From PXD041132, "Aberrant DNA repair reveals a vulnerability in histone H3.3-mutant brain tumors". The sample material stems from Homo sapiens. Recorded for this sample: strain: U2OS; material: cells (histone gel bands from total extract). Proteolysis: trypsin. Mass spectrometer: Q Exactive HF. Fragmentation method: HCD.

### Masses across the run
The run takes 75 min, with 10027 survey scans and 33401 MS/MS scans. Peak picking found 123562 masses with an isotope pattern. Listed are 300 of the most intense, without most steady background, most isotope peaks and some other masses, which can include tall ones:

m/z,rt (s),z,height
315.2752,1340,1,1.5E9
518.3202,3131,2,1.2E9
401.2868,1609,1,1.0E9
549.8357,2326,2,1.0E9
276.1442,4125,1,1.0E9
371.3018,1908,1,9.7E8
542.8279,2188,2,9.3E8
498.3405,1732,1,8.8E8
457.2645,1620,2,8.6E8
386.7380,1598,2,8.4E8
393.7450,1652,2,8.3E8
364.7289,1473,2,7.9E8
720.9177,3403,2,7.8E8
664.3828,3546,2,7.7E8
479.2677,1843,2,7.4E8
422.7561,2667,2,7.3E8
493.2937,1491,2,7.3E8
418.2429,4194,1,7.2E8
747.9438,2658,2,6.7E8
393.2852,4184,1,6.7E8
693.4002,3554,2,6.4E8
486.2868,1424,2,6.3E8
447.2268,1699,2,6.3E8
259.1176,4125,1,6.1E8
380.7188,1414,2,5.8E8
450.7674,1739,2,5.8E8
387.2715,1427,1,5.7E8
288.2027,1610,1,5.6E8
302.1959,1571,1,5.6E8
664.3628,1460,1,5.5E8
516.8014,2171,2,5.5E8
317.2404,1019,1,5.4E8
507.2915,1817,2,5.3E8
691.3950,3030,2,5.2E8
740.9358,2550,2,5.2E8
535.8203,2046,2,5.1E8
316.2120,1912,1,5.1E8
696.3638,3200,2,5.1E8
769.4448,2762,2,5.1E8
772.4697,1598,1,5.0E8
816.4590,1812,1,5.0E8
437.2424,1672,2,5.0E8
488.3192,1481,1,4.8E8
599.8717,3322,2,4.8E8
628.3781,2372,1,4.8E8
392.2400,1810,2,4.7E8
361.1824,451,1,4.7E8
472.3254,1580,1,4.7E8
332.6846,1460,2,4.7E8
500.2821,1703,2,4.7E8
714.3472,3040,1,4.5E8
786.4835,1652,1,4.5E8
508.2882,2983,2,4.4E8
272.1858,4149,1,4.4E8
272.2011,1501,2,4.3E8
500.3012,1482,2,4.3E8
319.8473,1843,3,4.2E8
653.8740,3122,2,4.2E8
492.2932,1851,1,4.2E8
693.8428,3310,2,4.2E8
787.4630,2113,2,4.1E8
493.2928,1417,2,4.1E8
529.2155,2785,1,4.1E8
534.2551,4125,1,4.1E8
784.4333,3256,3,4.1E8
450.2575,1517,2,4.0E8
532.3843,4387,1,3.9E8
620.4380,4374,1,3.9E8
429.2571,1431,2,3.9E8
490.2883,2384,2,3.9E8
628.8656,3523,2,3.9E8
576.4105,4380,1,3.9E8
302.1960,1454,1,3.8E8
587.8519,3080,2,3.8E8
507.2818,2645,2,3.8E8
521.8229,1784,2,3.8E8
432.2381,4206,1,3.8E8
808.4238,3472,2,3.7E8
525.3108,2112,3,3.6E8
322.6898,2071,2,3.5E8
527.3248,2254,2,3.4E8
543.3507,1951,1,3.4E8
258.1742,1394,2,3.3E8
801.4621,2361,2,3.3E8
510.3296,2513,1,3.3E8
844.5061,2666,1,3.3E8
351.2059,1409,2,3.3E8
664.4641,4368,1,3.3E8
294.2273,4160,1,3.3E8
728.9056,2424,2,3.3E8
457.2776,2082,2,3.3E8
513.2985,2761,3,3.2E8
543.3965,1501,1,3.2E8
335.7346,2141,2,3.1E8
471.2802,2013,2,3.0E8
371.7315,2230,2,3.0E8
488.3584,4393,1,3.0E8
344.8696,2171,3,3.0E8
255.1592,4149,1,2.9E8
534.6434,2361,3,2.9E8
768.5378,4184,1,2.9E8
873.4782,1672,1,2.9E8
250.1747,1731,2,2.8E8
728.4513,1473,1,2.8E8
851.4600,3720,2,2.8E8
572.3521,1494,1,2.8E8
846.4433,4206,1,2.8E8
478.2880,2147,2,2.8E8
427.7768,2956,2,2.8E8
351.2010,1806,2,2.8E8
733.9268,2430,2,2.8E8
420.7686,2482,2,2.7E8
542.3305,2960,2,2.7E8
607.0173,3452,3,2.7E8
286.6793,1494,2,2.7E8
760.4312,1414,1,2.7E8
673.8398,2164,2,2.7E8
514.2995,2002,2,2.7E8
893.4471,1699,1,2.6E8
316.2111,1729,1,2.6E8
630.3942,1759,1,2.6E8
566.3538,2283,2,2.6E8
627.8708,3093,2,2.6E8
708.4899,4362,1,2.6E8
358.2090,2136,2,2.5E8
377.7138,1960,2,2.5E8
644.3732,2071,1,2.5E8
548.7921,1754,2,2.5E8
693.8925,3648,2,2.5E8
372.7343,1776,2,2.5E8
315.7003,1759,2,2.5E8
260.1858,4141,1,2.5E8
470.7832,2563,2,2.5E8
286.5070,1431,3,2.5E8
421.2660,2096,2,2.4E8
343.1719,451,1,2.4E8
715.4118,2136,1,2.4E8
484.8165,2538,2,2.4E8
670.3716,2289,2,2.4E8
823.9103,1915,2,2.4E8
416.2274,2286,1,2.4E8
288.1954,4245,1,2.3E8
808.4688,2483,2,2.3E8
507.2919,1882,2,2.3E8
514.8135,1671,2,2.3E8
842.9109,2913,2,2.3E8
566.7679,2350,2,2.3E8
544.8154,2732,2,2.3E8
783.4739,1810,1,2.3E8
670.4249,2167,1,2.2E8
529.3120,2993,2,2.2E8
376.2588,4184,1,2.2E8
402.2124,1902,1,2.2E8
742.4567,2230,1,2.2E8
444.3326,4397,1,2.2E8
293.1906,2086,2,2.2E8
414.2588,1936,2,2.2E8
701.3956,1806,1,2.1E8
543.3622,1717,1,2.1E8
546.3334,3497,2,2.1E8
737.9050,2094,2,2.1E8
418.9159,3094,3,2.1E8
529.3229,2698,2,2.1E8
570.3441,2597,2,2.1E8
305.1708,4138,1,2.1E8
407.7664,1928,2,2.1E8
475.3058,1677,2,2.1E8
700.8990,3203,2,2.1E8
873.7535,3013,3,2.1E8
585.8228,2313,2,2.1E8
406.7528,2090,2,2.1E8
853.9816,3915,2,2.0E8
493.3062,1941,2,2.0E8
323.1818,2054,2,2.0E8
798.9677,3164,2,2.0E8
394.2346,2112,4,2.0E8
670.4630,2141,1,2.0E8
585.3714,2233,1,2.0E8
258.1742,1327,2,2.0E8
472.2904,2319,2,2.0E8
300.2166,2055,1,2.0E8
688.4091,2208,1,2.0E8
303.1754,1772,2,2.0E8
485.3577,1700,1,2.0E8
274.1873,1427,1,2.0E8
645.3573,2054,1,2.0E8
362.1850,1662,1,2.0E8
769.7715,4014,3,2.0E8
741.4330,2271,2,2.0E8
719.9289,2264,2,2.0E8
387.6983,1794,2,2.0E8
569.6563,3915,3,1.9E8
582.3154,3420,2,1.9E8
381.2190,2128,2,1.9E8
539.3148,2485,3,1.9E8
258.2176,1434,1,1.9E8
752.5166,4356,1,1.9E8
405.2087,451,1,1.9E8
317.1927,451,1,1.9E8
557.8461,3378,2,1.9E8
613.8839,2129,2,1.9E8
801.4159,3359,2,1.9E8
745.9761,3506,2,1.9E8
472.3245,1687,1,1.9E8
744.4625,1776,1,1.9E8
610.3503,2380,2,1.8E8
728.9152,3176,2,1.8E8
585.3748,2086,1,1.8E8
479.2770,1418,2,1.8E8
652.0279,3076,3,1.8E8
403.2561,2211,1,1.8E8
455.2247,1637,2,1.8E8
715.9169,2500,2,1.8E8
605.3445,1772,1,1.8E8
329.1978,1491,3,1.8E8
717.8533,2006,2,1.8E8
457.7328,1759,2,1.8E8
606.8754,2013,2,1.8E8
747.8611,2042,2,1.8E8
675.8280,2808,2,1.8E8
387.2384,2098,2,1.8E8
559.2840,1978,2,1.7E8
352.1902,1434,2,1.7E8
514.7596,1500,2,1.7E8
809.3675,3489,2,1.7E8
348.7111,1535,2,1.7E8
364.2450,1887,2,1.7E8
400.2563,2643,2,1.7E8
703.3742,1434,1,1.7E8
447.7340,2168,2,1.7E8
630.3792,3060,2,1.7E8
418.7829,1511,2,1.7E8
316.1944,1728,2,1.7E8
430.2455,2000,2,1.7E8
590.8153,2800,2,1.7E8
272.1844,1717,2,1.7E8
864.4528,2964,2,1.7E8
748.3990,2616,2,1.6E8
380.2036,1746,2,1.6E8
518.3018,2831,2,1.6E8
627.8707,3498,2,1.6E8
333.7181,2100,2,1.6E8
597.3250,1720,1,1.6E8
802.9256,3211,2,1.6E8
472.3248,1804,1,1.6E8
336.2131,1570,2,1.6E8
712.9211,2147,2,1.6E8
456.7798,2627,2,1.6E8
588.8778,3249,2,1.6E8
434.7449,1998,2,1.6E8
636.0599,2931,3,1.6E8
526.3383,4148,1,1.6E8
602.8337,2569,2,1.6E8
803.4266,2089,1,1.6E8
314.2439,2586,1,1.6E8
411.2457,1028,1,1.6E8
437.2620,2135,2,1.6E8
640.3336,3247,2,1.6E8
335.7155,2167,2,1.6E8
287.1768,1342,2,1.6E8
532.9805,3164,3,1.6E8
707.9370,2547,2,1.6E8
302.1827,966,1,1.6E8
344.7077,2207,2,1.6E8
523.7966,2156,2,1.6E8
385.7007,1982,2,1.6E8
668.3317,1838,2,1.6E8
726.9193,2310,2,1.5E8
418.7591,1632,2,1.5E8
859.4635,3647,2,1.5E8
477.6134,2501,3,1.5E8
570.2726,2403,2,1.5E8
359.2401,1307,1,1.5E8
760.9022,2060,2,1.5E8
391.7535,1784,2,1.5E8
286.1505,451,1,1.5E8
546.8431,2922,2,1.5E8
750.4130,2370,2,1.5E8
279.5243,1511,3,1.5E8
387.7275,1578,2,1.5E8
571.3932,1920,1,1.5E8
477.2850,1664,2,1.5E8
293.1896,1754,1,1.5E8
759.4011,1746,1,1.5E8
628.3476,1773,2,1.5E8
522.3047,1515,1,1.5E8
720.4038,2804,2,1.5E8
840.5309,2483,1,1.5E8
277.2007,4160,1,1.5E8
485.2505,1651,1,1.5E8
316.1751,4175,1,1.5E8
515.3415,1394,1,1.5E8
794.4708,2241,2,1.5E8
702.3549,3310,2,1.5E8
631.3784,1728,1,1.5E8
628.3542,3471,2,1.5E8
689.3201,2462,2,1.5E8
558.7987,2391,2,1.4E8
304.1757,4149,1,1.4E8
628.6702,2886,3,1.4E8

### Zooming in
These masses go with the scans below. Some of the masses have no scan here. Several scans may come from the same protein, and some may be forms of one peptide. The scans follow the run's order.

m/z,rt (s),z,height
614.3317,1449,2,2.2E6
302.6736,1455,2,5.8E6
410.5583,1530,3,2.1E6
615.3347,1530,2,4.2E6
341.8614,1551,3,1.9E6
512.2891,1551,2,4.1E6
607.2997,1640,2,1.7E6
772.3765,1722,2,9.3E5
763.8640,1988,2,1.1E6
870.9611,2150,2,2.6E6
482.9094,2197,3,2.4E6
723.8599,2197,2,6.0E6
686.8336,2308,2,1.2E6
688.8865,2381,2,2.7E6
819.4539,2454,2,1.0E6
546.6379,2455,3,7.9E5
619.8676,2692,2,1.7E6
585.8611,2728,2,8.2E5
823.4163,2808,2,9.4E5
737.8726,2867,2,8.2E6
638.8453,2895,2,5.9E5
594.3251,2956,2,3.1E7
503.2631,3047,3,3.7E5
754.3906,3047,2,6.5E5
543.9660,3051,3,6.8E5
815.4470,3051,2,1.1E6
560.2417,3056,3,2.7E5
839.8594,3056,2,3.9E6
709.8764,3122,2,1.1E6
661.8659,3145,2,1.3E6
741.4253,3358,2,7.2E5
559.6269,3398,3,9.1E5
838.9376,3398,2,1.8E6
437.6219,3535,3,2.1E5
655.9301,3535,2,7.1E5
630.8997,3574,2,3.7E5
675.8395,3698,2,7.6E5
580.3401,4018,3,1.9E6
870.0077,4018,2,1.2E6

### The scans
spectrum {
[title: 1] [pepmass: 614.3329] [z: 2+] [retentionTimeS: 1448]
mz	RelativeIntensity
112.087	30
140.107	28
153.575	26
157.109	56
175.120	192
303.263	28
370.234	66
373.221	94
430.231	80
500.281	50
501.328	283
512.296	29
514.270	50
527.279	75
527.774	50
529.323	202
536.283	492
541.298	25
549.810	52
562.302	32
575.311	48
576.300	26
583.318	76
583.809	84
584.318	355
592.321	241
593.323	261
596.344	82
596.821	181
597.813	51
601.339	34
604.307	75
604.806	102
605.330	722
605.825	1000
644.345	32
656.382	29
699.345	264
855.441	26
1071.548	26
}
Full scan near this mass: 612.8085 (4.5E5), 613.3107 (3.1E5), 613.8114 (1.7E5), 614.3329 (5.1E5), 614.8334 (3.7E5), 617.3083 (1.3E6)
Annotation:
175.120  y1+
373.221  y3+
529.323  y4+
644.345  y5+
549.810  y8++
584.318  b4+
699.345  b5+
855.441  b6+
527.279  b8++
157.109  y1-H2O+
512.296  y4-NH3+
541.298  y8-NH3++
605.330  prec-H2O++
605.825  prec-NH3++
112.087  immonium R-NH3
Plausible peptides:
- EK(prop)NRDRPTR (confidence 0.85)
From: Spliceosome-associated protein CWC15 homolog (CWC15, Q9P013)

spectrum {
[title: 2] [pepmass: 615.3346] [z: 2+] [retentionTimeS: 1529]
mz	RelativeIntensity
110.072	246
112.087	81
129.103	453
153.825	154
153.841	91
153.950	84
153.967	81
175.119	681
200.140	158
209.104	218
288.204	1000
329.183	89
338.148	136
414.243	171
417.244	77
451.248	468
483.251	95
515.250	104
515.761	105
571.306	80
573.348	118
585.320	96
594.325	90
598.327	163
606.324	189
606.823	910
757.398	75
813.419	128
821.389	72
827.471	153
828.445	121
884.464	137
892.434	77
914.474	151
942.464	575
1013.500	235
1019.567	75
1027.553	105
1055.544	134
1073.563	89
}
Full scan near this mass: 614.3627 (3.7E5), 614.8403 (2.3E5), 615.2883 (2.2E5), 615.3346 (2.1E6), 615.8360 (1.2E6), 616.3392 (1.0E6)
Annotation:
175.119  y1+
288.204  y2+
417.244  y3+
573.348  y4+
451.248  y7++
200.140  b2+
329.183  b3+
813.419  b7+
942.464  b8+
1055.544  b9+
884.464  y7-NH3+
1013.500  y8-NH3+
571.306  y9-NH3++
914.474  a8+
1027.553  a9+
606.324  prec-H2O++
606.823  prec-NH3++
112.087  immonium R-NH3
Plausible peptides:
- AKEAQERELR (confidence 0.99)
From: Leucine-rich repeat-containing protein 59 (LRRC59, Q96AG4)

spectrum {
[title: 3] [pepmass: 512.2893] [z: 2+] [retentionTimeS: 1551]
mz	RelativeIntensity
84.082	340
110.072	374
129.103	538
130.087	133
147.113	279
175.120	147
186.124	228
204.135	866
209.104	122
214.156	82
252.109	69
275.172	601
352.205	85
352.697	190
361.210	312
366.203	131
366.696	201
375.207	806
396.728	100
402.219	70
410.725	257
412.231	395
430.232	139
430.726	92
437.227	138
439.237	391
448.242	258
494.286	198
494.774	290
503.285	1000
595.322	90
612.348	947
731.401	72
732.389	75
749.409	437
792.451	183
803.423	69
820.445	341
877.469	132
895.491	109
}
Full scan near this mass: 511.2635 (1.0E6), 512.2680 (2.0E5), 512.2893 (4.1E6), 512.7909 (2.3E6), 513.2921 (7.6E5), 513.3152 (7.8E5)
Annotation:
147.113  y1+
204.135  y2+
275.172  y3+
412.231  y4+
612.348  b5+
749.409  b6+
375.207  b6++
820.445  b7+
410.725  b7++
877.469  b8+
439.237  b8++
129.103  y1-H2O+
130.087  y1-NH3+
186.124  y2-H2O+
595.322  b5-NH3+
731.401  b6-H2O+
366.203  b6-H2O++
366.696  b6-NH3++
803.423  b7-NH3+
430.232  b8-H2O++
430.726  b8-NH3++
214.156  a2+
792.451  a7+
503.285  prec-H2O++
209.104  int HA
84.082  immonium K-NH3
110.072  immonium H
Plausible peptides:
- QIRVDHAGK (confidence 0.99)
From: RNA-binding protein 3 (RBM3, P98179)

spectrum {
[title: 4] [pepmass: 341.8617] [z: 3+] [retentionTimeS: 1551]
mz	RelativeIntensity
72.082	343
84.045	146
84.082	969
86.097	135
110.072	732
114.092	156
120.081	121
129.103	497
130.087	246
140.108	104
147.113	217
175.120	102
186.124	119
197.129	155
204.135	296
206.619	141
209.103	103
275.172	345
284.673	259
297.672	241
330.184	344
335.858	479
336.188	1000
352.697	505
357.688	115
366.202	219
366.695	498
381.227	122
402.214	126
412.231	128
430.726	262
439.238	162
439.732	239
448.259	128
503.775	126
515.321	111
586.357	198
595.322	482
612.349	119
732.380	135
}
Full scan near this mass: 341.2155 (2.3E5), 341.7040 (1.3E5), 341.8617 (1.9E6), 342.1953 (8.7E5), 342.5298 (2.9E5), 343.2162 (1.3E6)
Same neutral mass as scan 3, at another charge and at about the same time. The peaks in common include that scan's b5+, b8++, y1+, y2+, y3+ and y4+.
Annotation:
147.113  y1+
204.135  y2+
275.172  y3+
412.231  y4+
206.619  y4++
448.259  y8++
612.349  b5+
439.238  b8++
129.103  y1-H2O+
130.087  y1-NH3+
186.124  y2-H2O+
381.227  b3-NH3+
595.322  b5-NH3+
297.672  b5-H2O++
732.380  b6-NH3+
366.202  b6-H2O++
366.695  b6-NH3++
402.214  b7-NH3++
430.726  b8-NH3++
335.858  prec-H2O+++
336.188  prec-NH3+++
209.103  int HA
72.082  immonium V
84.045  immonium Q-NH3
84.082  immonium K-NH3
86.097  immonium L/I
110.072  immonium H
Plausible peptides:
- QIRVDHAGK (confidence 0.99)
From: RNA-binding protein 3 (RBM3, P98179)

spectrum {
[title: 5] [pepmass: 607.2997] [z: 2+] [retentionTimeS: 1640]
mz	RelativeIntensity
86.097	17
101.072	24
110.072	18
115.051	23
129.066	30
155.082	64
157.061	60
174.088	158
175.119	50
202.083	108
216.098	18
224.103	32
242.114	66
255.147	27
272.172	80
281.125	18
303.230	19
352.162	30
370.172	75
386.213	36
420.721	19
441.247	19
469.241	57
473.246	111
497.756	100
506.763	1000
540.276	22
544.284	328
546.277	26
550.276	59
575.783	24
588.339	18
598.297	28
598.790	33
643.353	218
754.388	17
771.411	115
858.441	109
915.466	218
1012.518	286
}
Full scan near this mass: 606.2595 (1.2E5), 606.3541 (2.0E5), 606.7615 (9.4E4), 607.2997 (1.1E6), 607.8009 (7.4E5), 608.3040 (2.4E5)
Annotation:
175.119  y1+
272.172  y2+
386.213  y3+
473.246  y4+
544.284  y5+
643.353  y6+
771.411  y7+
858.441  y8+
915.466  y9+
1012.518  y10+
506.763  y10++
550.276  y11++
202.083  b2+
255.147  y2-NH3+
754.388  y7-NH3+
420.721  y8-H2O++
497.756  y10-H2O++
281.125  b3-H2O+
174.088  a2+
598.297  prec-H2O++
598.790  prec-NH3++
155.082  int PG
216.098  int SQ
224.103  int SPG-H2O
242.114  int SPG
370.172  int PGSQ
469.241  int PGSQV
540.276  int PGSQVA
101.072  immonium Q
Plausible peptides:
- NSPGSQVASNPR (confidence 0.99)
From: 5'-3' exoribonuclease 2 (XRN2, Q9H0D6)

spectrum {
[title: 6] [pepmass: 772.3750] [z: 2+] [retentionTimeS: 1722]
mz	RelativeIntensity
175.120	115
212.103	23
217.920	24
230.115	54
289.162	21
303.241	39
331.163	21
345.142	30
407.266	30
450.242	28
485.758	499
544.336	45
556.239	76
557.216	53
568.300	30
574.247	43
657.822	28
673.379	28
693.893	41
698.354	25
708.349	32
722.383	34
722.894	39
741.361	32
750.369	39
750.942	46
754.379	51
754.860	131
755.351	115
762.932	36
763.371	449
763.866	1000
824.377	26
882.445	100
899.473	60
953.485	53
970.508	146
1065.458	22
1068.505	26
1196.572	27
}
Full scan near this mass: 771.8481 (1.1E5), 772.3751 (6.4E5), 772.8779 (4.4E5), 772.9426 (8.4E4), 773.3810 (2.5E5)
Annotation:
175.120  y1+
289.162  y2+
544.336  y4+
673.379  y5+
899.473  y7+
450.242  y7++
970.508  y8+
485.758  y8++
657.822  y11++
708.349  y12++
230.115  b2+
331.163  b3+
574.247  b5+
882.445  y7-NH3+
953.485  y8-NH3+
1068.505  y9-NH3+
1196.572  y10-NH3+
212.103  b2-H2O+
556.239  b5-H2O+
557.216  b5-NH3+
763.371  prec-H2O++
763.866  prec-NH3++
345.142  int TQD
Plausible peptides:
- QTTQDAPEEVRNR (confidence 0.99)
From: Spliceosome-associated protein CWC15 homolog (CWC15, Q9P013)

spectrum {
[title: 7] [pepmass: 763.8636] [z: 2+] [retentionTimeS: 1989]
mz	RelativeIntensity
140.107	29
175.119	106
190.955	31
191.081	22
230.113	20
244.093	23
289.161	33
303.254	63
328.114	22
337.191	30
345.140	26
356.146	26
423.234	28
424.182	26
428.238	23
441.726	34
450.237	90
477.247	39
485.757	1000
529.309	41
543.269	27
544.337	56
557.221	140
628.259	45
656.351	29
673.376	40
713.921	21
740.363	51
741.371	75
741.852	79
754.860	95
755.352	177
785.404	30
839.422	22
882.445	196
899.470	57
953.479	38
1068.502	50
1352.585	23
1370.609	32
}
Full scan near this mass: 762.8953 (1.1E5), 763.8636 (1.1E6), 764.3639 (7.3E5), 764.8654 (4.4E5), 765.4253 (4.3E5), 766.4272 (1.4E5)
Relative to scan 6, the neutral mass is about 17.02 Da lighter. Shared peaks include scan 6's y1+, y2+, y4+, y5+, y7+, y7++ and y8++. Moved by the same mass: scan 6's b5+ to 557.221.
Annotation:
175.119  y1+
289.161  y2+
544.337  y4+
673.376  y5+
899.470  y7+
450.237  y7++
485.757  y8++
543.269  y9++
557.221  b5+
628.259  b6+
428.238  y3-NH3+
656.351  y5-NH3+
785.404  y6-NH3+
882.445  y7-NH3+
441.726  y7-NH3++
953.479  y8-NH3+
477.247  y8-NH3++
1068.502  y9-NH3+
424.182  b4-H2O+
754.860  prec-H2O++
755.352  prec-NH3++
230.113  int TQ
244.093  int QD
345.140  int TQD
356.146  int PEE
Plausible peptides:
- (pyro)-QTTQDAPEEVRNR (confidence 0.99)
From: Spliceosome-associated protein CWC15 homolog (CWC15, Q9P013)

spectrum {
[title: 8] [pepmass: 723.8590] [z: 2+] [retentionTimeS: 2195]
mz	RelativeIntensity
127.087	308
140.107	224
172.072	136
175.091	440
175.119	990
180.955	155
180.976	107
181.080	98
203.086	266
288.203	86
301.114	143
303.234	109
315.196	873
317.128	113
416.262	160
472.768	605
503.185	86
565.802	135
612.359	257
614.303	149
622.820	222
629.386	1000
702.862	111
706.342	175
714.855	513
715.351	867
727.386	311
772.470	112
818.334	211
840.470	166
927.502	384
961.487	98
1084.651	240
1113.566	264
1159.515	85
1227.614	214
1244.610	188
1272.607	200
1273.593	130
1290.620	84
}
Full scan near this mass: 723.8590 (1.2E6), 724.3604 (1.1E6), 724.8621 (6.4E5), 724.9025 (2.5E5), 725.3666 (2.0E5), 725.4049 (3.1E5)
Annotation:
175.119  y1+
288.203  y2+
416.262  y3+
629.386  y5+
472.768  y8++
565.802  y10++
622.820  y11++
203.086  b2+
317.128  b3+
818.334  b8+
1159.515  b11+
1272.607  b12+
612.359  y5-NH3+
727.386  y6-NH3+
840.470  y7-NH3+
927.502  y8-NH3+
1113.566  y10-NH3+
1227.614  y11-NH3+
614.303  y11-NH3++
175.091  a2+
1244.610  a12+
714.855  prec-H2O++
715.351  prec-NH3++
172.072  int NG
301.114  int NGE
Plausible peptides:
- AMNGESLDGRQIR (confidence 0.99)
From: RNA-binding protein 3 (RBM3, P98179)

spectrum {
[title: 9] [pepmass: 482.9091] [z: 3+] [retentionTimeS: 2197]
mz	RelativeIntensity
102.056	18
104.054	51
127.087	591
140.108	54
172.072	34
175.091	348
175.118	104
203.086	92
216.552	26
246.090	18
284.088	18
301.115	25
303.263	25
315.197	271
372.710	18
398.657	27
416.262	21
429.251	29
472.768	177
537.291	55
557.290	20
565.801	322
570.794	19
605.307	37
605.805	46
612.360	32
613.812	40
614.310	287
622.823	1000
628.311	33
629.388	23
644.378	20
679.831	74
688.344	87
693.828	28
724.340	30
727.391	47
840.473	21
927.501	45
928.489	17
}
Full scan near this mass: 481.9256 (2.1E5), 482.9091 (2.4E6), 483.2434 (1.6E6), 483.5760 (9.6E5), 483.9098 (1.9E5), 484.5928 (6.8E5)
The same neutral mass as scan 8, in a different charge state and at about the same time. Recurring here: scan 8's b2+, y1+, y3+, y5+, y8++, y10++ and y11++.
Annotation:
175.118  y1+
416.262  y3+
629.388  y5+
315.197  y5++
372.710  y6++
429.251  y7++
472.768  y8++
537.291  y9++
565.801  y10++
622.823  y11++
688.344  y12++
203.086  b2+
612.360  y5-NH3+
727.391  y6-NH3+
840.473  y7-NH3+
927.501  y8-NH3+
557.290  y10-NH3++
613.812  y11-H2O++
614.310  y11-NH3++
679.831  y12-NH3++
175.091  a2+
172.072  int NG
246.090  int MN
301.115  int NGE
102.056  immonium E
104.054  immonium M
Plausible peptides:
- AMNGESLDGRQIR (confidence 0.99)
From: RNA-binding protein 3 (RBM3, P98179)

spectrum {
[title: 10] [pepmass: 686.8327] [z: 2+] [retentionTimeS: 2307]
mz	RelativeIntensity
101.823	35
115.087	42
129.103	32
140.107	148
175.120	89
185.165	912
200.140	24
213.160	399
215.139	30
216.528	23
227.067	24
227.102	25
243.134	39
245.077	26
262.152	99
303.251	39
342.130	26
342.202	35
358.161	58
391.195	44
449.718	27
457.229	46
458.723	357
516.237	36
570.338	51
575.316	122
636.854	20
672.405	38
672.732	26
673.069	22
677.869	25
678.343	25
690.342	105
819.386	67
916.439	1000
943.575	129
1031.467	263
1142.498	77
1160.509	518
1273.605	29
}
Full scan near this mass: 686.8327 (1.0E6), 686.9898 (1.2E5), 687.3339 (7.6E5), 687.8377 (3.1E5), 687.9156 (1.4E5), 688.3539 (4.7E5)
Annotation:
175.120  y1+
262.152  y2+
391.195  y3+
575.316  y4+
690.342  y5+
819.386  y6+
916.439  y7+
458.723  y7++
1031.467  y8+
516.237  y8++
1160.509  y9+
1273.605  y10+
213.160  b2+
342.202  b3+
457.229  b4+
449.718  y7-H2O++
1142.498  y9-H2O+
185.165  a2+
215.139  int IE-CO
227.067  int ED-H2O
227.102  int PE
243.134  int IE
245.077  int ED
342.130  int EDP
358.161  int IED
Plausible peptides:
- VIEDPEDK(prop)ESR (confidence 0.90)
From: tRNA (guanine(37)-N(1))-methyltransferase (TRMT5, Q32P41)

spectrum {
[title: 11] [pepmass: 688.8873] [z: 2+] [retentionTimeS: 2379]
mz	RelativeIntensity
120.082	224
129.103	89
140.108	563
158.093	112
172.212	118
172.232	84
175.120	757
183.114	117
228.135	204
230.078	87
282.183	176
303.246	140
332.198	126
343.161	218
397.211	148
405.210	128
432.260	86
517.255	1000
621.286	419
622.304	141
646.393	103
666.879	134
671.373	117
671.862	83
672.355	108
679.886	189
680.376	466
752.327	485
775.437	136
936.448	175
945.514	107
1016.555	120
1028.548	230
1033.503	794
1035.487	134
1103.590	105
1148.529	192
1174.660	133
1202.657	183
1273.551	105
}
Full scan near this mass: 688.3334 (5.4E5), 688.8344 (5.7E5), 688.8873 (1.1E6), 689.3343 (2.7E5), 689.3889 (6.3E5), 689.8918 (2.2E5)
Annotation:
175.120  y1+
432.260  y4+
646.393  y6+
775.437  y7+
332.198  b2+
945.514  b7+
1016.555  b8+
1103.590  b9+
1202.657  b10+
158.093  y1-NH3+
1028.548  y9-NH3+
1174.660  a10+
679.886  prec-H2O++
680.376  prec-NH3++
120.082  immonium F
Plausible peptides:
- FK(prop)NRETIASVR (confidence 0.90)
From: DNA-directed RNA polymerase II subunit RPB4 (POLR2D, O15514)

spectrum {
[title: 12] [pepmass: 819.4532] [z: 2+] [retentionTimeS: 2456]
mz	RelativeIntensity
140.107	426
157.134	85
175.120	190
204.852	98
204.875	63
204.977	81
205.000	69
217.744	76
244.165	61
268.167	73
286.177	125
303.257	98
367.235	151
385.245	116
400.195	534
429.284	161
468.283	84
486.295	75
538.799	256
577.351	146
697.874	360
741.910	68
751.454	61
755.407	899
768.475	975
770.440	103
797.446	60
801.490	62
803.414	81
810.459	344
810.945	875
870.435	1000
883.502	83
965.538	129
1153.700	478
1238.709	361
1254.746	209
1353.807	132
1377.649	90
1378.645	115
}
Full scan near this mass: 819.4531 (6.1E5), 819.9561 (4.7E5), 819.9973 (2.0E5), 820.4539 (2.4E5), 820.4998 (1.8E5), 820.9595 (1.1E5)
Annotation:
244.165  y2+
768.475  y6+
883.502  y7+
1238.709  y10+
400.195  b4+
755.407  b7+
870.435  b8+
697.874  b12++
751.454  y6-NH3+
810.945  prec-NH3++
Plausible peptides:
- RAGDLLEDSPK(prop)RPK (confidence 0.40)
From: Hepatoma-derived growth factor (HDGF, P51858), if the peptide is right

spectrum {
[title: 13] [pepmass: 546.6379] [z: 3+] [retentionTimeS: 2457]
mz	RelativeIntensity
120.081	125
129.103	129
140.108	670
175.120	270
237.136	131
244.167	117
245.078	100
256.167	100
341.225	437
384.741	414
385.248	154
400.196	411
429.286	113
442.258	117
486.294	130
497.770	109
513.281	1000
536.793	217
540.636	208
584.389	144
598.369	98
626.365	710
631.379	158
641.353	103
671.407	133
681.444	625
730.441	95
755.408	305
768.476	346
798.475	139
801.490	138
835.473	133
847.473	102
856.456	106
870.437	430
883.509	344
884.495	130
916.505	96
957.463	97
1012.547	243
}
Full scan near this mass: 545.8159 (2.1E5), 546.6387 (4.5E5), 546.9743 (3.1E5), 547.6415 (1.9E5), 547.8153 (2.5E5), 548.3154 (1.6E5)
Annotation:
244.167  y2+
584.389  y4+
681.444  y5+
341.225  y5++
768.476  y6+
384.741  y6++
883.509  y7+
442.258  y7++
1012.547  y8+
400.196  b4+
513.281  b5+
626.365  b6+
755.408  b7+
870.437  b8+
957.463  b9+
129.103  y1-H2O+
497.770  y8-H2O++
598.369  a6+
540.636  prec-H2O+++
245.078  int ED
Plausible peptides:
- RAGDLLEDSPK(prop)RPK (confidence 0.90)
From: Hepatoma-derived growth factor (HDGF, P51858)

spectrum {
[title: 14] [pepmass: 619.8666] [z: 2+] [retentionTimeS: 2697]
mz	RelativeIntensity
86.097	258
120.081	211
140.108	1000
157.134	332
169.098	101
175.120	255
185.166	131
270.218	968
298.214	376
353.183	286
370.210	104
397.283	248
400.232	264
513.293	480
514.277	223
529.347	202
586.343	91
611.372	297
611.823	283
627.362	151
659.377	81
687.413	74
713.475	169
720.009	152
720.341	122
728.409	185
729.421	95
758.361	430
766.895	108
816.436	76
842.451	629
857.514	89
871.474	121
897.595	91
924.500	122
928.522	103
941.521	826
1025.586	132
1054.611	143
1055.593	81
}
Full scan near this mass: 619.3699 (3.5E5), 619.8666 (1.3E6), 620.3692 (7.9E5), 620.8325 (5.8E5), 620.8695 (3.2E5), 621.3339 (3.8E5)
Annotation:
175.120  y1+
400.232  y4+
514.277  y5+
627.362  y6+
728.409  y7+
842.451  y8+
941.521  y9+
1054.611  y10+
298.214  b2+
397.283  b3+
924.500  y9-NH3+
157.134  a1+
270.218  a2+
86.097  immonium L/I
Plausible peptides:
- K(prop)LVNTINPGAR (confidence 0.90)
From: Regulator of nonsense transcripts 1 (UPF1, Q92900)

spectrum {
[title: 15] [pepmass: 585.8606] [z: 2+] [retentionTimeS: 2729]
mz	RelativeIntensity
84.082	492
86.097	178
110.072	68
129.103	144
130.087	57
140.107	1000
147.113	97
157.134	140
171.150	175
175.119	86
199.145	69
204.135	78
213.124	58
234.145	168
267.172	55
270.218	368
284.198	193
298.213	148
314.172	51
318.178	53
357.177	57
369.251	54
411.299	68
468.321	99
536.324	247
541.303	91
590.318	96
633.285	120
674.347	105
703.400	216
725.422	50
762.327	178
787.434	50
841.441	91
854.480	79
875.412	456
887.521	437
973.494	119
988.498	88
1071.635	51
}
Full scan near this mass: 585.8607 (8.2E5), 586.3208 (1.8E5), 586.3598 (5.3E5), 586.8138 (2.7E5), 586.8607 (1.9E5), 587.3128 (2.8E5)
Annotation:
147.113  y1+
234.145  y2+
590.318  y5+
703.400  y6+
887.521  y7+
1071.635  y8+
536.324  y8++
284.198  b2+
468.321  b3+
129.103  y1-H2O+
130.087  y1-NH3+
267.172  b2-NH3+
357.177  int LNE
541.303  int K(prop)LNE
84.082  immonium K-NH3
86.097  immonium L/I
Plausible peptides:
- VK(prop)K(prop)LNEISK (confidence 0.90)
From: Galectin-3 (LGALS3, P17931)

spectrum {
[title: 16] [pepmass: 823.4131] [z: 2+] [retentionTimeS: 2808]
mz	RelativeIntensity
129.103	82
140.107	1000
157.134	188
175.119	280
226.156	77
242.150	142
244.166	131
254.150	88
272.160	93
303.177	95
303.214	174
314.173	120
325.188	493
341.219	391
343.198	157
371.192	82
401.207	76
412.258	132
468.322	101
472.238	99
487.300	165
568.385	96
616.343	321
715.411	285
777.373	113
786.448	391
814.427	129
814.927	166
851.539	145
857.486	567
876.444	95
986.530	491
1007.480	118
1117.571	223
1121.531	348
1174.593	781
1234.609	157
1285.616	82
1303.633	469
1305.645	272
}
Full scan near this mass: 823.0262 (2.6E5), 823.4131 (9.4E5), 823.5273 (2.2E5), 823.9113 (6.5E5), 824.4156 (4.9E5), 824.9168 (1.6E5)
Annotation:
175.119  y1+
303.177  y2+
487.300  y3+
616.343  y4+
715.411  y5+
786.448  y6+
857.486  y7+
986.530  y8+
1117.571  y9+
1174.593  y10+
1303.633  y11+
343.198  b3+
472.238  b4+
1285.616  y11-H2O+
325.188  b3-H2O+
242.150  int AAV
244.166  int SK(prop)-CO
254.150  int SK(prop)-H2O
272.160  int SK(prop)
314.173  int K(prop)E
371.192  int K(prop)EG
401.207  int SK(prop)E
Plausible peptides:
- ASK(prop)EGMEAAVEK(prop)QR (confidence 0.90)
From: 5'-3' exoribonuclease 2 (XRN2, Q9H0D6)

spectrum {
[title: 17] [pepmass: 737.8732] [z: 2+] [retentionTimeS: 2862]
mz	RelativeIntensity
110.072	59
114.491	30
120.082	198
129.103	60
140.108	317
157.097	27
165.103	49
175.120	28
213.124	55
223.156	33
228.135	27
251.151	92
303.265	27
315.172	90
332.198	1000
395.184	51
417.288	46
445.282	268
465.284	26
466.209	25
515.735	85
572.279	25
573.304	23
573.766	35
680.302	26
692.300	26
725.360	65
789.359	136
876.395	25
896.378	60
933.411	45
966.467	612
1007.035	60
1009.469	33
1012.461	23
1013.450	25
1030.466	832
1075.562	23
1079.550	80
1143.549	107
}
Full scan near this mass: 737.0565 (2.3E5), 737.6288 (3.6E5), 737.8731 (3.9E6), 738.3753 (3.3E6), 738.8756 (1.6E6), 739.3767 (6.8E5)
Annotation:
175.120  y1+
466.209  y4+
692.300  y6+
789.359  y7+
395.184  y7++
876.395  y8+
933.411  y9+
1030.466  y10+
515.735  y10++
1143.549  y11+
572.279  y11++
332.198  b2+
445.282  b3+
725.360  y7-CH4SO+
966.467  y10-CH4SO+
1012.461  y10-H2O+
315.172  b2-NH3+
1079.550  b10-NH3+
417.288  a3+
120.082  immonium F
Plausible peptides:
- FK(prop)IPGSPPESM(ox)GR (confidence 0.90)
From: Rab GDP dissociation inhibitor beta (GDI2, P50395)

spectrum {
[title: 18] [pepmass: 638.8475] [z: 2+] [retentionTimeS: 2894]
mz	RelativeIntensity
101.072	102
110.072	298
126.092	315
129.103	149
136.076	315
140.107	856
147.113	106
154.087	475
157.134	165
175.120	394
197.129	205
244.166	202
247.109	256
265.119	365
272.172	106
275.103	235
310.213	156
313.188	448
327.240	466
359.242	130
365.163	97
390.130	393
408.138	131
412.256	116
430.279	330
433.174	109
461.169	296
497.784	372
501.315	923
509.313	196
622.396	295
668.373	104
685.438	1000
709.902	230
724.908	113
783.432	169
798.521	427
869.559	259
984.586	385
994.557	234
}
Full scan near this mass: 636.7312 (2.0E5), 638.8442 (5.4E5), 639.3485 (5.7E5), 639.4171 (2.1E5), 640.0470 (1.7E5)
Annotation:
175.120  y1+
359.242  y2+
430.279  y3+
501.315  y4+
685.438  y5+
798.521  y6+
869.559  y7+
984.586  y8+
408.138  b3+
275.103  b2-H2O+
390.130  b3-H2O+
461.169  b4-H2O+
265.119  a2+
136.076  immonium Y
Plausible peptides:
- EYDALK(prop)AAK(prop)R (confidence 0.90)
From: Leucine-rich repeat-containing protein 59 (LRRC59, Q96AG4)

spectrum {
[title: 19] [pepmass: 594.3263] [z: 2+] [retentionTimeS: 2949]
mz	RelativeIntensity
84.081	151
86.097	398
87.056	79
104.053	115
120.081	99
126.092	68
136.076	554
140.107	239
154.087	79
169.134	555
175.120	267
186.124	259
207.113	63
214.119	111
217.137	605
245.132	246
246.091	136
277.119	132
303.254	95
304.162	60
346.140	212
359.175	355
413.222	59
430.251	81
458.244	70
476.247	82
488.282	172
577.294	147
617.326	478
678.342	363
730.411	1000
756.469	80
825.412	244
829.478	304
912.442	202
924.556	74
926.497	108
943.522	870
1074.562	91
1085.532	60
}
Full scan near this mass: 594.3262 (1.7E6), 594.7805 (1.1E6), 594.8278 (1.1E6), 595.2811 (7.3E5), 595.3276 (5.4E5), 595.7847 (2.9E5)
Annotation:
175.120  y1+
304.162  y2+
488.282  y3+
617.326  y4+
730.411  y5+
829.478  y6+
943.522  y7+
1074.562  y8+
245.132  b2+
359.175  b3+
458.244  b4+
926.497  y7-NH3+
217.137  a2+
430.251  a4+
186.124  int NV-CO
214.119  int NV
246.091  int MN
86.097  immonium L/I
87.056  immonium N
104.053  immonium M
Plausible peptides:
- LMNVIEK(prop)ER (confidence 0.90)
From: Replication factor C subunit 2 (RFC2, P35250)

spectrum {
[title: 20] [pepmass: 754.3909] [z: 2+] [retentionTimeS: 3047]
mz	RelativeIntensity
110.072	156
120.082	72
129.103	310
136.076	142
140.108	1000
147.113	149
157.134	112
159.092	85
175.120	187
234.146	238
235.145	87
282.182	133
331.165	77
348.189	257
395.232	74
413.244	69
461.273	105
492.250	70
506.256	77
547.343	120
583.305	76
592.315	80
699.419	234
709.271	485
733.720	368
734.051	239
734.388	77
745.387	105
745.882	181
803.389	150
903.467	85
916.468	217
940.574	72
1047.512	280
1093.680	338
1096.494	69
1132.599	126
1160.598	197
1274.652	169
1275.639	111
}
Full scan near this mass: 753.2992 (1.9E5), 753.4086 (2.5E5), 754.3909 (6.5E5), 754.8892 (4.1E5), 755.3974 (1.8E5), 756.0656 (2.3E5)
Annotation:
147.113  y1+
234.146  y2+
348.189  y3+
461.273  y4+
592.315  y5+
506.256  b3+
803.389  b6+
916.468  b7+
1047.512  b8+
1160.598  b9+
129.103  y1-H2O+
331.165  y3-NH3+
1132.599  a9+
745.387  prec-H2O++
745.882  prec-NH3++
136.076  immonium Y
159.092  immonium W
Plausible peptides:
- WYRAPEIMLNSK (confidence 0.99)
From: Mitogen-activated protein kinase 1 (MAPK1, P28482) (or a close relative)

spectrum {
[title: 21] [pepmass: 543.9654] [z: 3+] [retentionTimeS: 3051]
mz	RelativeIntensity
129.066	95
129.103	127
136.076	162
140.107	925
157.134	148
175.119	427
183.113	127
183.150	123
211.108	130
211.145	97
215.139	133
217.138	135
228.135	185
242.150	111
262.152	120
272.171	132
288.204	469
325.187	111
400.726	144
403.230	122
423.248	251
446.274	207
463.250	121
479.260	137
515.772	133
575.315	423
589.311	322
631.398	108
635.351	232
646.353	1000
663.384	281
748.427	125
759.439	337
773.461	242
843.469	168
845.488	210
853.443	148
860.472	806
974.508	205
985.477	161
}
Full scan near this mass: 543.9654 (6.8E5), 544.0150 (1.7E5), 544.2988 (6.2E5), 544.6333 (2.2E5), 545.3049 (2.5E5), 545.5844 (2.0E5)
Annotation:
175.119  y1+
262.152  y2+
446.274  y3+
575.315  y4+
646.353  y5+
759.439  y6+
129.066  b2+
853.443  b9-H2O+
215.139  int TL
242.150  int GK(prop)
Plausible peptides:
- AGGTEIGK(prop)TLAEK(prop)SR (confidence 0.85)
From: Zinc finger Ran-binding domain-containing protein 2 (ZRANB2, O95218)

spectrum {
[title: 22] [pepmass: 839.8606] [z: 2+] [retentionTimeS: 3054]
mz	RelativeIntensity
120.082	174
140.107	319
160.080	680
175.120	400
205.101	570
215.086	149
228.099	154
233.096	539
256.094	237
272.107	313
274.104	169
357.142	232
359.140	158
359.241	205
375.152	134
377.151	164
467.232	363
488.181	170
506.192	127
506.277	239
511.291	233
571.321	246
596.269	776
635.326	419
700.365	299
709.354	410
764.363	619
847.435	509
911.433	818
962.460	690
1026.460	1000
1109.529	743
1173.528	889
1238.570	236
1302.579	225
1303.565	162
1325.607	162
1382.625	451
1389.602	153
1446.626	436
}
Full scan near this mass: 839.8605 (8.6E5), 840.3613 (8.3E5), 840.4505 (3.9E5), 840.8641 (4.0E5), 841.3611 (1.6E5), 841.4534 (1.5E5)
Annotation:
175.120  y1+
359.241  y2+
506.277  y3+
635.326  y4+
764.363  y5+
911.433  y6+
1026.460  y7+
1173.528  y8+
1302.579  y9+
1389.602  y10+
1446.626  y11+
233.096  b2+
377.151  b4+
506.192  b5+
571.321  y4-CH4SO+
700.365  y5-CH4SO+
847.435  y6-CH4SO+
962.460  y7-CH4SO+
1109.529  y8-CH4SO+
1238.570  y9-CH4SO+
1325.607  y10-CH4SO+
1382.625  y11-CH4SO+
215.086  b2-H2O+
272.107  b3-H2O+
359.140  b4-H2O+
488.181  b5-H2O+
205.101  a2+
256.094  int GSE-H2O
274.104  int GSE
375.152  int TGSE
120.082  immonium F
Plausible peptides:
- MTGSEFDFEEM(ox)K(prop)R (confidence 0.90)
From: Rab GDP dissociation inhibitor beta (GDI2, P50395)

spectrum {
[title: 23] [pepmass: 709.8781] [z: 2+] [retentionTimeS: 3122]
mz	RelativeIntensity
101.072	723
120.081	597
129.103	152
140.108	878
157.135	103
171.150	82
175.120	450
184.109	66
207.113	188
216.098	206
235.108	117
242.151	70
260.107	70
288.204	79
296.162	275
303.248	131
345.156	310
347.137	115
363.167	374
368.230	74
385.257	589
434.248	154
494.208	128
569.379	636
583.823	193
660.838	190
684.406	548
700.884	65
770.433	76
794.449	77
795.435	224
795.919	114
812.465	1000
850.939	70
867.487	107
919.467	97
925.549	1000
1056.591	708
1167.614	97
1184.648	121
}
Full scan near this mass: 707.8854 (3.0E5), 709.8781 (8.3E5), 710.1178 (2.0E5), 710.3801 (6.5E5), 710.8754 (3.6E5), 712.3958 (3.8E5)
Annotation:
175.120  y1+
288.204  y2+
385.257  y3+
569.379  y4+
684.406  y5+
812.465  y6+
925.549  y7+
1056.591  y8+
1184.648  y9+
235.108  b2+
363.167  b3+
494.208  b4+
368.230  y3-NH3+
794.449  y6-H2O+
795.435  y6-NH3+
1167.614  y9-NH3+
583.823  y9-H2O++
345.156  b3-H2O+
207.113  a2+
216.098  int SQ
242.151  int LQ
260.107  int QM
347.137  int SQM
101.072  immonium Q
120.081  immonium F
Plausible peptides:
- FSQMLQDK(prop)PLR (confidence 0.90)
From: Coiled-coil domain-containing protein 86 (CCDC86, Q9H6F5)

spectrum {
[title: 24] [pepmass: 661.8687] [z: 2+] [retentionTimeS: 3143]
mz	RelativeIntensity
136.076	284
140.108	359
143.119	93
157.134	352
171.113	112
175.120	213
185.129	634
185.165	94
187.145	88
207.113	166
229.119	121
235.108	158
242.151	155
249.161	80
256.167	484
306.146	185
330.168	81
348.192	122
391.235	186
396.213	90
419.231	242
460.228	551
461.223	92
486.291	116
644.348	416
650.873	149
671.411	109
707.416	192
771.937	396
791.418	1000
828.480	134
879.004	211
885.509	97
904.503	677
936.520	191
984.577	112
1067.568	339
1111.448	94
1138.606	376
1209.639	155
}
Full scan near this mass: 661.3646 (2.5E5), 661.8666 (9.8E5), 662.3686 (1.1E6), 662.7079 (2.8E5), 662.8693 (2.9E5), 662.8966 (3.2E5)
Annotation:
175.120  y1+
460.228  y4+
644.348  y5+
791.418  y6+
396.213  y6++
904.503  y7+
1067.568  y8+
1138.606  y9+
1209.639  y10+
185.129  b2+
256.167  b3+
419.231  b4+
157.134  a2+
391.235  a4+
207.113  int AY-CO
235.108  int AY
242.151  int K(prop)G
306.146  int AAY
348.192  int AYL
136.076  immonium Y
Plausible peptides:
- IAAYLFK(prop)GNNR (confidence 0.90)
From: Clathrin heavy chain 1 (CLTC, Q00610)

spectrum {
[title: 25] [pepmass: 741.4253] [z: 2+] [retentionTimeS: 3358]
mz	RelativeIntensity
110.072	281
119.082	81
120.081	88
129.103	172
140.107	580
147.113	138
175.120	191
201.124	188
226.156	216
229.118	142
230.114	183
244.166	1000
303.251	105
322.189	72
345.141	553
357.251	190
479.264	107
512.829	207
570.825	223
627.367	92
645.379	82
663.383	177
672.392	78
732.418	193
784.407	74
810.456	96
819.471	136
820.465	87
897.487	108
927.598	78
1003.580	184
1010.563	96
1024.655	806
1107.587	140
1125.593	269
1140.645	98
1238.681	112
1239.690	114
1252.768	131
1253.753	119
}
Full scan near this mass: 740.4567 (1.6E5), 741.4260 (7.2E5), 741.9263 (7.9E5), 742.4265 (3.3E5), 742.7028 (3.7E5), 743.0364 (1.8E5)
Annotation:
147.113  y1+
244.166  y2+
357.251  y3+
672.392  y6+
819.471  y7+
1003.580  y8+
1140.645  y9+
570.825  y9++
627.367  y10++
229.118  b2+
479.264  b4+
663.383  b5+
810.456  b6+
1010.563  b8+
1125.593  b9+
1238.681  b10+
129.103  y1-H2O+
226.156  y2-H2O+
645.379  b5-H2O+
1107.587  b9-H2O+
201.124  a2+
732.418  prec-H2O++
322.189  int HK(prop)
110.072  immonium H
120.081  immonium F
1239.690  b10+ isotope
Plausible peptides:
- EVLHK(prop)FTVDLPK (confidence 0.90)
From: Eukaryotic peptide chain release factor subunit 1 (ETF1, P62495)

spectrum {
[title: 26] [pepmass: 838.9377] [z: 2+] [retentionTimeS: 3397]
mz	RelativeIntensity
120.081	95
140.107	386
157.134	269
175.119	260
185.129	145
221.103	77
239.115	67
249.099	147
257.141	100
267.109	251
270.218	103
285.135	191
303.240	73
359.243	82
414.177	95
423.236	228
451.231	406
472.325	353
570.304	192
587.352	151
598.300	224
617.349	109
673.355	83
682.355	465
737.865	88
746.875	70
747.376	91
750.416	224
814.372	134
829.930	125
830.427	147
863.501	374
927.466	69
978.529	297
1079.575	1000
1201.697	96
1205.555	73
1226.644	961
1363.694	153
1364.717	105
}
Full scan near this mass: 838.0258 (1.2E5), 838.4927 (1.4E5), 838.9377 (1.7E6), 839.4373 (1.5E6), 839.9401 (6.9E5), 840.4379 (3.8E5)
Annotation:
175.119  y1+
359.243  y2+
472.325  y3+
587.352  y4+
750.416  y5+
863.501  y6+
978.529  y7+
1079.575  y8+
1226.644  y9+
1363.694  y10+
682.355  y10++
746.875  y11++
185.129  b2+
451.231  b4+
598.300  b5+
814.372  b7+
927.466  b8+
1205.555  b10+
673.355  y10-H2O++
737.865  y11-H2O++
157.134  a2+
423.236  a4+
570.304  a5+
829.930  prec-H2O++
830.427  prec-NH3++
239.115  int EH-CO
249.099  int EH-H2O
257.141  int HF-CO
267.109  int EH
285.135  int HF
414.177  int EHF
120.081  immonium F
747.376  y11++ isotope
Plausible peptides:
- ALEHFTDLYDIK(prop)R (confidence 0.90)
From: Clathrin heavy chain 1 (CLTC, Q00610)

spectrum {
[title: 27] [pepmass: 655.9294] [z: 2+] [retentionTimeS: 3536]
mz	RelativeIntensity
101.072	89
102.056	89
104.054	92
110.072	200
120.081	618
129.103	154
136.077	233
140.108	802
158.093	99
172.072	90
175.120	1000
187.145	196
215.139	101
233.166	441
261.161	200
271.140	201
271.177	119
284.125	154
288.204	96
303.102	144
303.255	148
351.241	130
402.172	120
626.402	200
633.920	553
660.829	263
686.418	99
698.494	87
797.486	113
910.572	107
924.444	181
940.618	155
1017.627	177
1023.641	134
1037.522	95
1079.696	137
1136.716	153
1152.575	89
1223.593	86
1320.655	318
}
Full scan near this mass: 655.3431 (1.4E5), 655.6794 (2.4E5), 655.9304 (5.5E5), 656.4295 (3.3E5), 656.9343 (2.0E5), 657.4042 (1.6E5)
Annotation:
175.120  y1+
288.204  y2+
698.494  y5+
940.618  y7+
215.139  b2+
797.486  b6+
910.572  b7+
158.093  y1-NH3+
271.177  y2-NH3+
1079.696  y8-NH3+
187.145  a2+
102.056  immonium E
Plausible peptides:
- TLREIK(prop)ILLR (confidence 0.90)
From: Mitogen-activated protein kinase 1 (MAPK1, P28482)

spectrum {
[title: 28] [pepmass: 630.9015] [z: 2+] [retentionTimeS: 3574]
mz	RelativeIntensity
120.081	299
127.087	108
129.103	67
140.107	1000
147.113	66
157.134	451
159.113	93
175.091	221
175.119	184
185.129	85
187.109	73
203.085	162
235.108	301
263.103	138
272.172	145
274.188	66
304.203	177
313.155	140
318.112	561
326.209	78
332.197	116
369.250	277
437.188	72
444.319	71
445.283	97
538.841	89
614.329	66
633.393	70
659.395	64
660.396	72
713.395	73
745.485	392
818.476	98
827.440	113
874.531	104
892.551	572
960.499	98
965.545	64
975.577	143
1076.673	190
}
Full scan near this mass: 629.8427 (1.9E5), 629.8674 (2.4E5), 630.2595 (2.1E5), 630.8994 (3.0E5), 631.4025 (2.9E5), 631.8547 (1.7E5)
Annotation:
147.113  y1+
444.319  y3+
745.485  y6+
892.551  y7+
1076.673  y8+
538.841  y8++
185.129  b2+
369.250  b3+
129.103  y1-H2O+
157.134  a2+
445.283  int IK(prop)F
120.081  immonium F
Plausible peptides:
- AIK(prop)FLSTK(prop)LK (confidence 0.90)
From: Apoptosis inhibitor 5 (API5, Q9BZZ5)

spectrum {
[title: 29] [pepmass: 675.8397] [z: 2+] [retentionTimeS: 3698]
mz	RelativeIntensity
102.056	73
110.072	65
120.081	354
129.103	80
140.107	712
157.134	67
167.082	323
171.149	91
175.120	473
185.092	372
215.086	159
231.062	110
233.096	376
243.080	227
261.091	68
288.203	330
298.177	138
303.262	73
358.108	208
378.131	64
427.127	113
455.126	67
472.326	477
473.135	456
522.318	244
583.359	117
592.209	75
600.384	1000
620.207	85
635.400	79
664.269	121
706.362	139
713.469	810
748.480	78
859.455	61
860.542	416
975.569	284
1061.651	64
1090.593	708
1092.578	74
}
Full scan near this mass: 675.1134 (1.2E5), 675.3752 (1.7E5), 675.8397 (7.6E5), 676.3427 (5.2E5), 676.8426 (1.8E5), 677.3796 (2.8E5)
Annotation:
175.120  y1+
288.203  y2+
472.326  y3+
600.384  y4+
713.469  y5+
860.542  y6+
975.569  y7+
1090.593  y8+
261.091  b2+
583.359  y4-NH3+
243.080  b2-H2O+
358.108  b3-H2O+
473.135  b4-H2O+
620.207  b5-H2O+
102.056  a1+
233.096  a2+
231.062  int DD
378.131  int DDF
120.081  immonium F
Plausible peptides:
- EMDDFLQK(prop)LR (confidence 0.90)
From: Phosphomannomutase 2 (PMM2, O15305)

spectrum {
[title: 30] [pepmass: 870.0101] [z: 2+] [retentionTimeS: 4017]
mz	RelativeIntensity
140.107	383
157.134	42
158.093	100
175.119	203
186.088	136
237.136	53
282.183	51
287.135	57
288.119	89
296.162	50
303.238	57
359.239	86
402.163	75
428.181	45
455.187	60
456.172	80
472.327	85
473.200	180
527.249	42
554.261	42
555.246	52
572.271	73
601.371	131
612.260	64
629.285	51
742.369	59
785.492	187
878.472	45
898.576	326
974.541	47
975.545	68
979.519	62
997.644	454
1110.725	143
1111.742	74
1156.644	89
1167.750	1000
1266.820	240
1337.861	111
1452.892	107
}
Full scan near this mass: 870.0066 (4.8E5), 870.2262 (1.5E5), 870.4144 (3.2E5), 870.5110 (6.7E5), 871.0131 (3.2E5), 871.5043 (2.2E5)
Annotation:
175.119  y1+
359.239  y2+
472.327  y3+
601.371  y4+
785.492  y5+
898.576  y6+
997.644  y7+
1110.725  y8+
1167.750  y9+
1266.820  y10+
1337.861  y11+
1452.892  y12+
186.088  b2+
287.135  b3+
402.163  b4+
473.200  b5+
572.271  b6+
629.285  b7+
742.369  b8+
455.187  b5-H2O+
456.172  b5-NH3+
554.261  b6-H2O+
555.246  b6-NH3+
612.260  b7-NH3+
158.093  a2+
288.119  int ATD
Plausible peptides:
- NATDAVGIVLK(prop)ELK(prop)R (confidence 0.90)
From: Small ribosomal subunit protein mS29 (DAP3, P51398)

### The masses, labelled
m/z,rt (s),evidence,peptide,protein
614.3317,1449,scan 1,EK(prop)NRDRPTR,CWC15
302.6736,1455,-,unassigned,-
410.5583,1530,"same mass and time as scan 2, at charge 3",AKEAQERELR,LRRC59
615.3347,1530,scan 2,AKEAQERELR,LRRC59
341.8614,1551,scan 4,QIRVDHAGK,RBM3
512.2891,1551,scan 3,QIRVDHAGK,RBM3
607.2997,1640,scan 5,NSPGSQVASNPR,XRN2
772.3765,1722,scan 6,QTTQDAPEEVRNR,CWC15
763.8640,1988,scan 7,(pyro)-QTTQDAPEEVRNR,CWC15
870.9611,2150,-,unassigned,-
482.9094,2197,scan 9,AMNGESLDGRQIR,RBM3
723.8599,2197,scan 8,AMNGESLDGRQIR,RBM3
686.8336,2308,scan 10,VIEDPEDK(prop)ESR,TRMT5
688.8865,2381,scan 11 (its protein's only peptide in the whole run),FK(prop)NRETIASVR,POLR2D (rests on one peptide)
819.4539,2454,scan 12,RAGDLLEDSPK(prop)RPK (only a guess),"HDGF, if the peptide is right"
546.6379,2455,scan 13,RAGDLLEDSPK(prop)RPK,HDGF
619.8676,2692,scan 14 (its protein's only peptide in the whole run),K(prop)LVNTINPGAR,UPF1 (rests on one peptide)
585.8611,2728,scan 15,VK(prop)K(prop)LNEISK,LGALS3
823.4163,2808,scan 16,ASK(prop)EGMEAAVEK(prop)QR,XRN2
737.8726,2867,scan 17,FK(prop)IPGSPPESM(ox)GR,GDI2
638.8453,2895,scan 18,EYDALK(prop)AAK(prop)R,LRRC59
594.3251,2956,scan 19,LMNVIEK(prop)ER,RFC2
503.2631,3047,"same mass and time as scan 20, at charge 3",WYRAPEIMLNSK,MAPK1 (or a close relative)
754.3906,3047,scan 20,WYRAPEIMLNSK,MAPK1 (or a close relative)
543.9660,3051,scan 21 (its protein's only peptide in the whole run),AGGTEIGK(prop)TLAEK(prop)SR,ZRANB2 (rests on one peptide)
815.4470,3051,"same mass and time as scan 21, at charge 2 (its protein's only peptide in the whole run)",AGGTEIGK(prop)TLAEK(prop)SR,ZRANB2 (rests on one peptide)
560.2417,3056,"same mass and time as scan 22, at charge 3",MTGSEFDFEEM(ox)K(prop)R,GDI2
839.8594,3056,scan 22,MTGSEFDFEEM(ox)K(prop)R,GDI2
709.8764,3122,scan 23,FSQMLQDK(prop)PLR,CCDC86
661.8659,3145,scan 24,IAAYLFK(prop)GNNR,CLTC
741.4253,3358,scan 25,EVLHK(prop)FTVDLPK,ETF1
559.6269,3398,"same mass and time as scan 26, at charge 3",ALEHFTDLYDIK(prop)R,CLTC
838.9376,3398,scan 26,ALEHFTDLYDIK(prop)R,CLTC
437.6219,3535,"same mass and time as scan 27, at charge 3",TLREIK(prop)ILLR,MAPK1
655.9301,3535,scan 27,TLREIK(prop)ILLR,MAPK1
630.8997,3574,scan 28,AIK(prop)FLSTK(prop)LK,API5
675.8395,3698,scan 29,EMDDFLQK(prop)LR,PMM2
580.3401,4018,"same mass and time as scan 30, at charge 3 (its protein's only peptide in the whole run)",NATDAVGIVLK(prop)ELK(prop)R,DAP3 (rests on one peptide)
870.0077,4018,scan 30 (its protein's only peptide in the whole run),NATDAVGIVLK(prop)ELK(prop)R,DAP3 (rests on one peptide)

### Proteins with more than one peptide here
- Scans 1, 6 and 7: 2 peptides of Spliceosome-associated protein CWC15 homolog (CWC15, Q9P013). These scans cover residues 45-57 and 73-81 of its 229 residues.
- Scans 2 and 18: 2 peptides of Leucine-rich repeat-containing protein 59 (LRRC59, Q96AG4). These scans cover residues 179-188 and 202-211 of its 307 residues.
- Scans 3, 4, 8 and 9: 2 peptides of RNA-binding protein 3 (RBM3, P98179). These scans cover residues 66-84 of its 157 residues.
- Scans 5 and 16: 2 peptides of 5'-3' exoribonuclease 2 (XRN2, Q9H0D6). These scans cover residues 121-134 and 447-458 of its 950 residues.
- Scans 17 and 22: 2 peptides of Rab GDP dissociation inhibitor beta (GDI2, P50395). These scans cover residues 56-68 and 424-436 of its 445 residues.
- Scans 20 and 27: 2 peptides of Mitogen-activated protein kinase 1 (MAPK1, P28482). These scans cover residues 68-77 and 192-203 of its 360 residues. 1 of the peptides could also come from a close relative.
- Scans 24 and 26: 2 peptides of Clathrin heavy chain 1 (CLTC, Q00610). These scans cover residues 626-638 and 1510-1520 of its 1675 residues.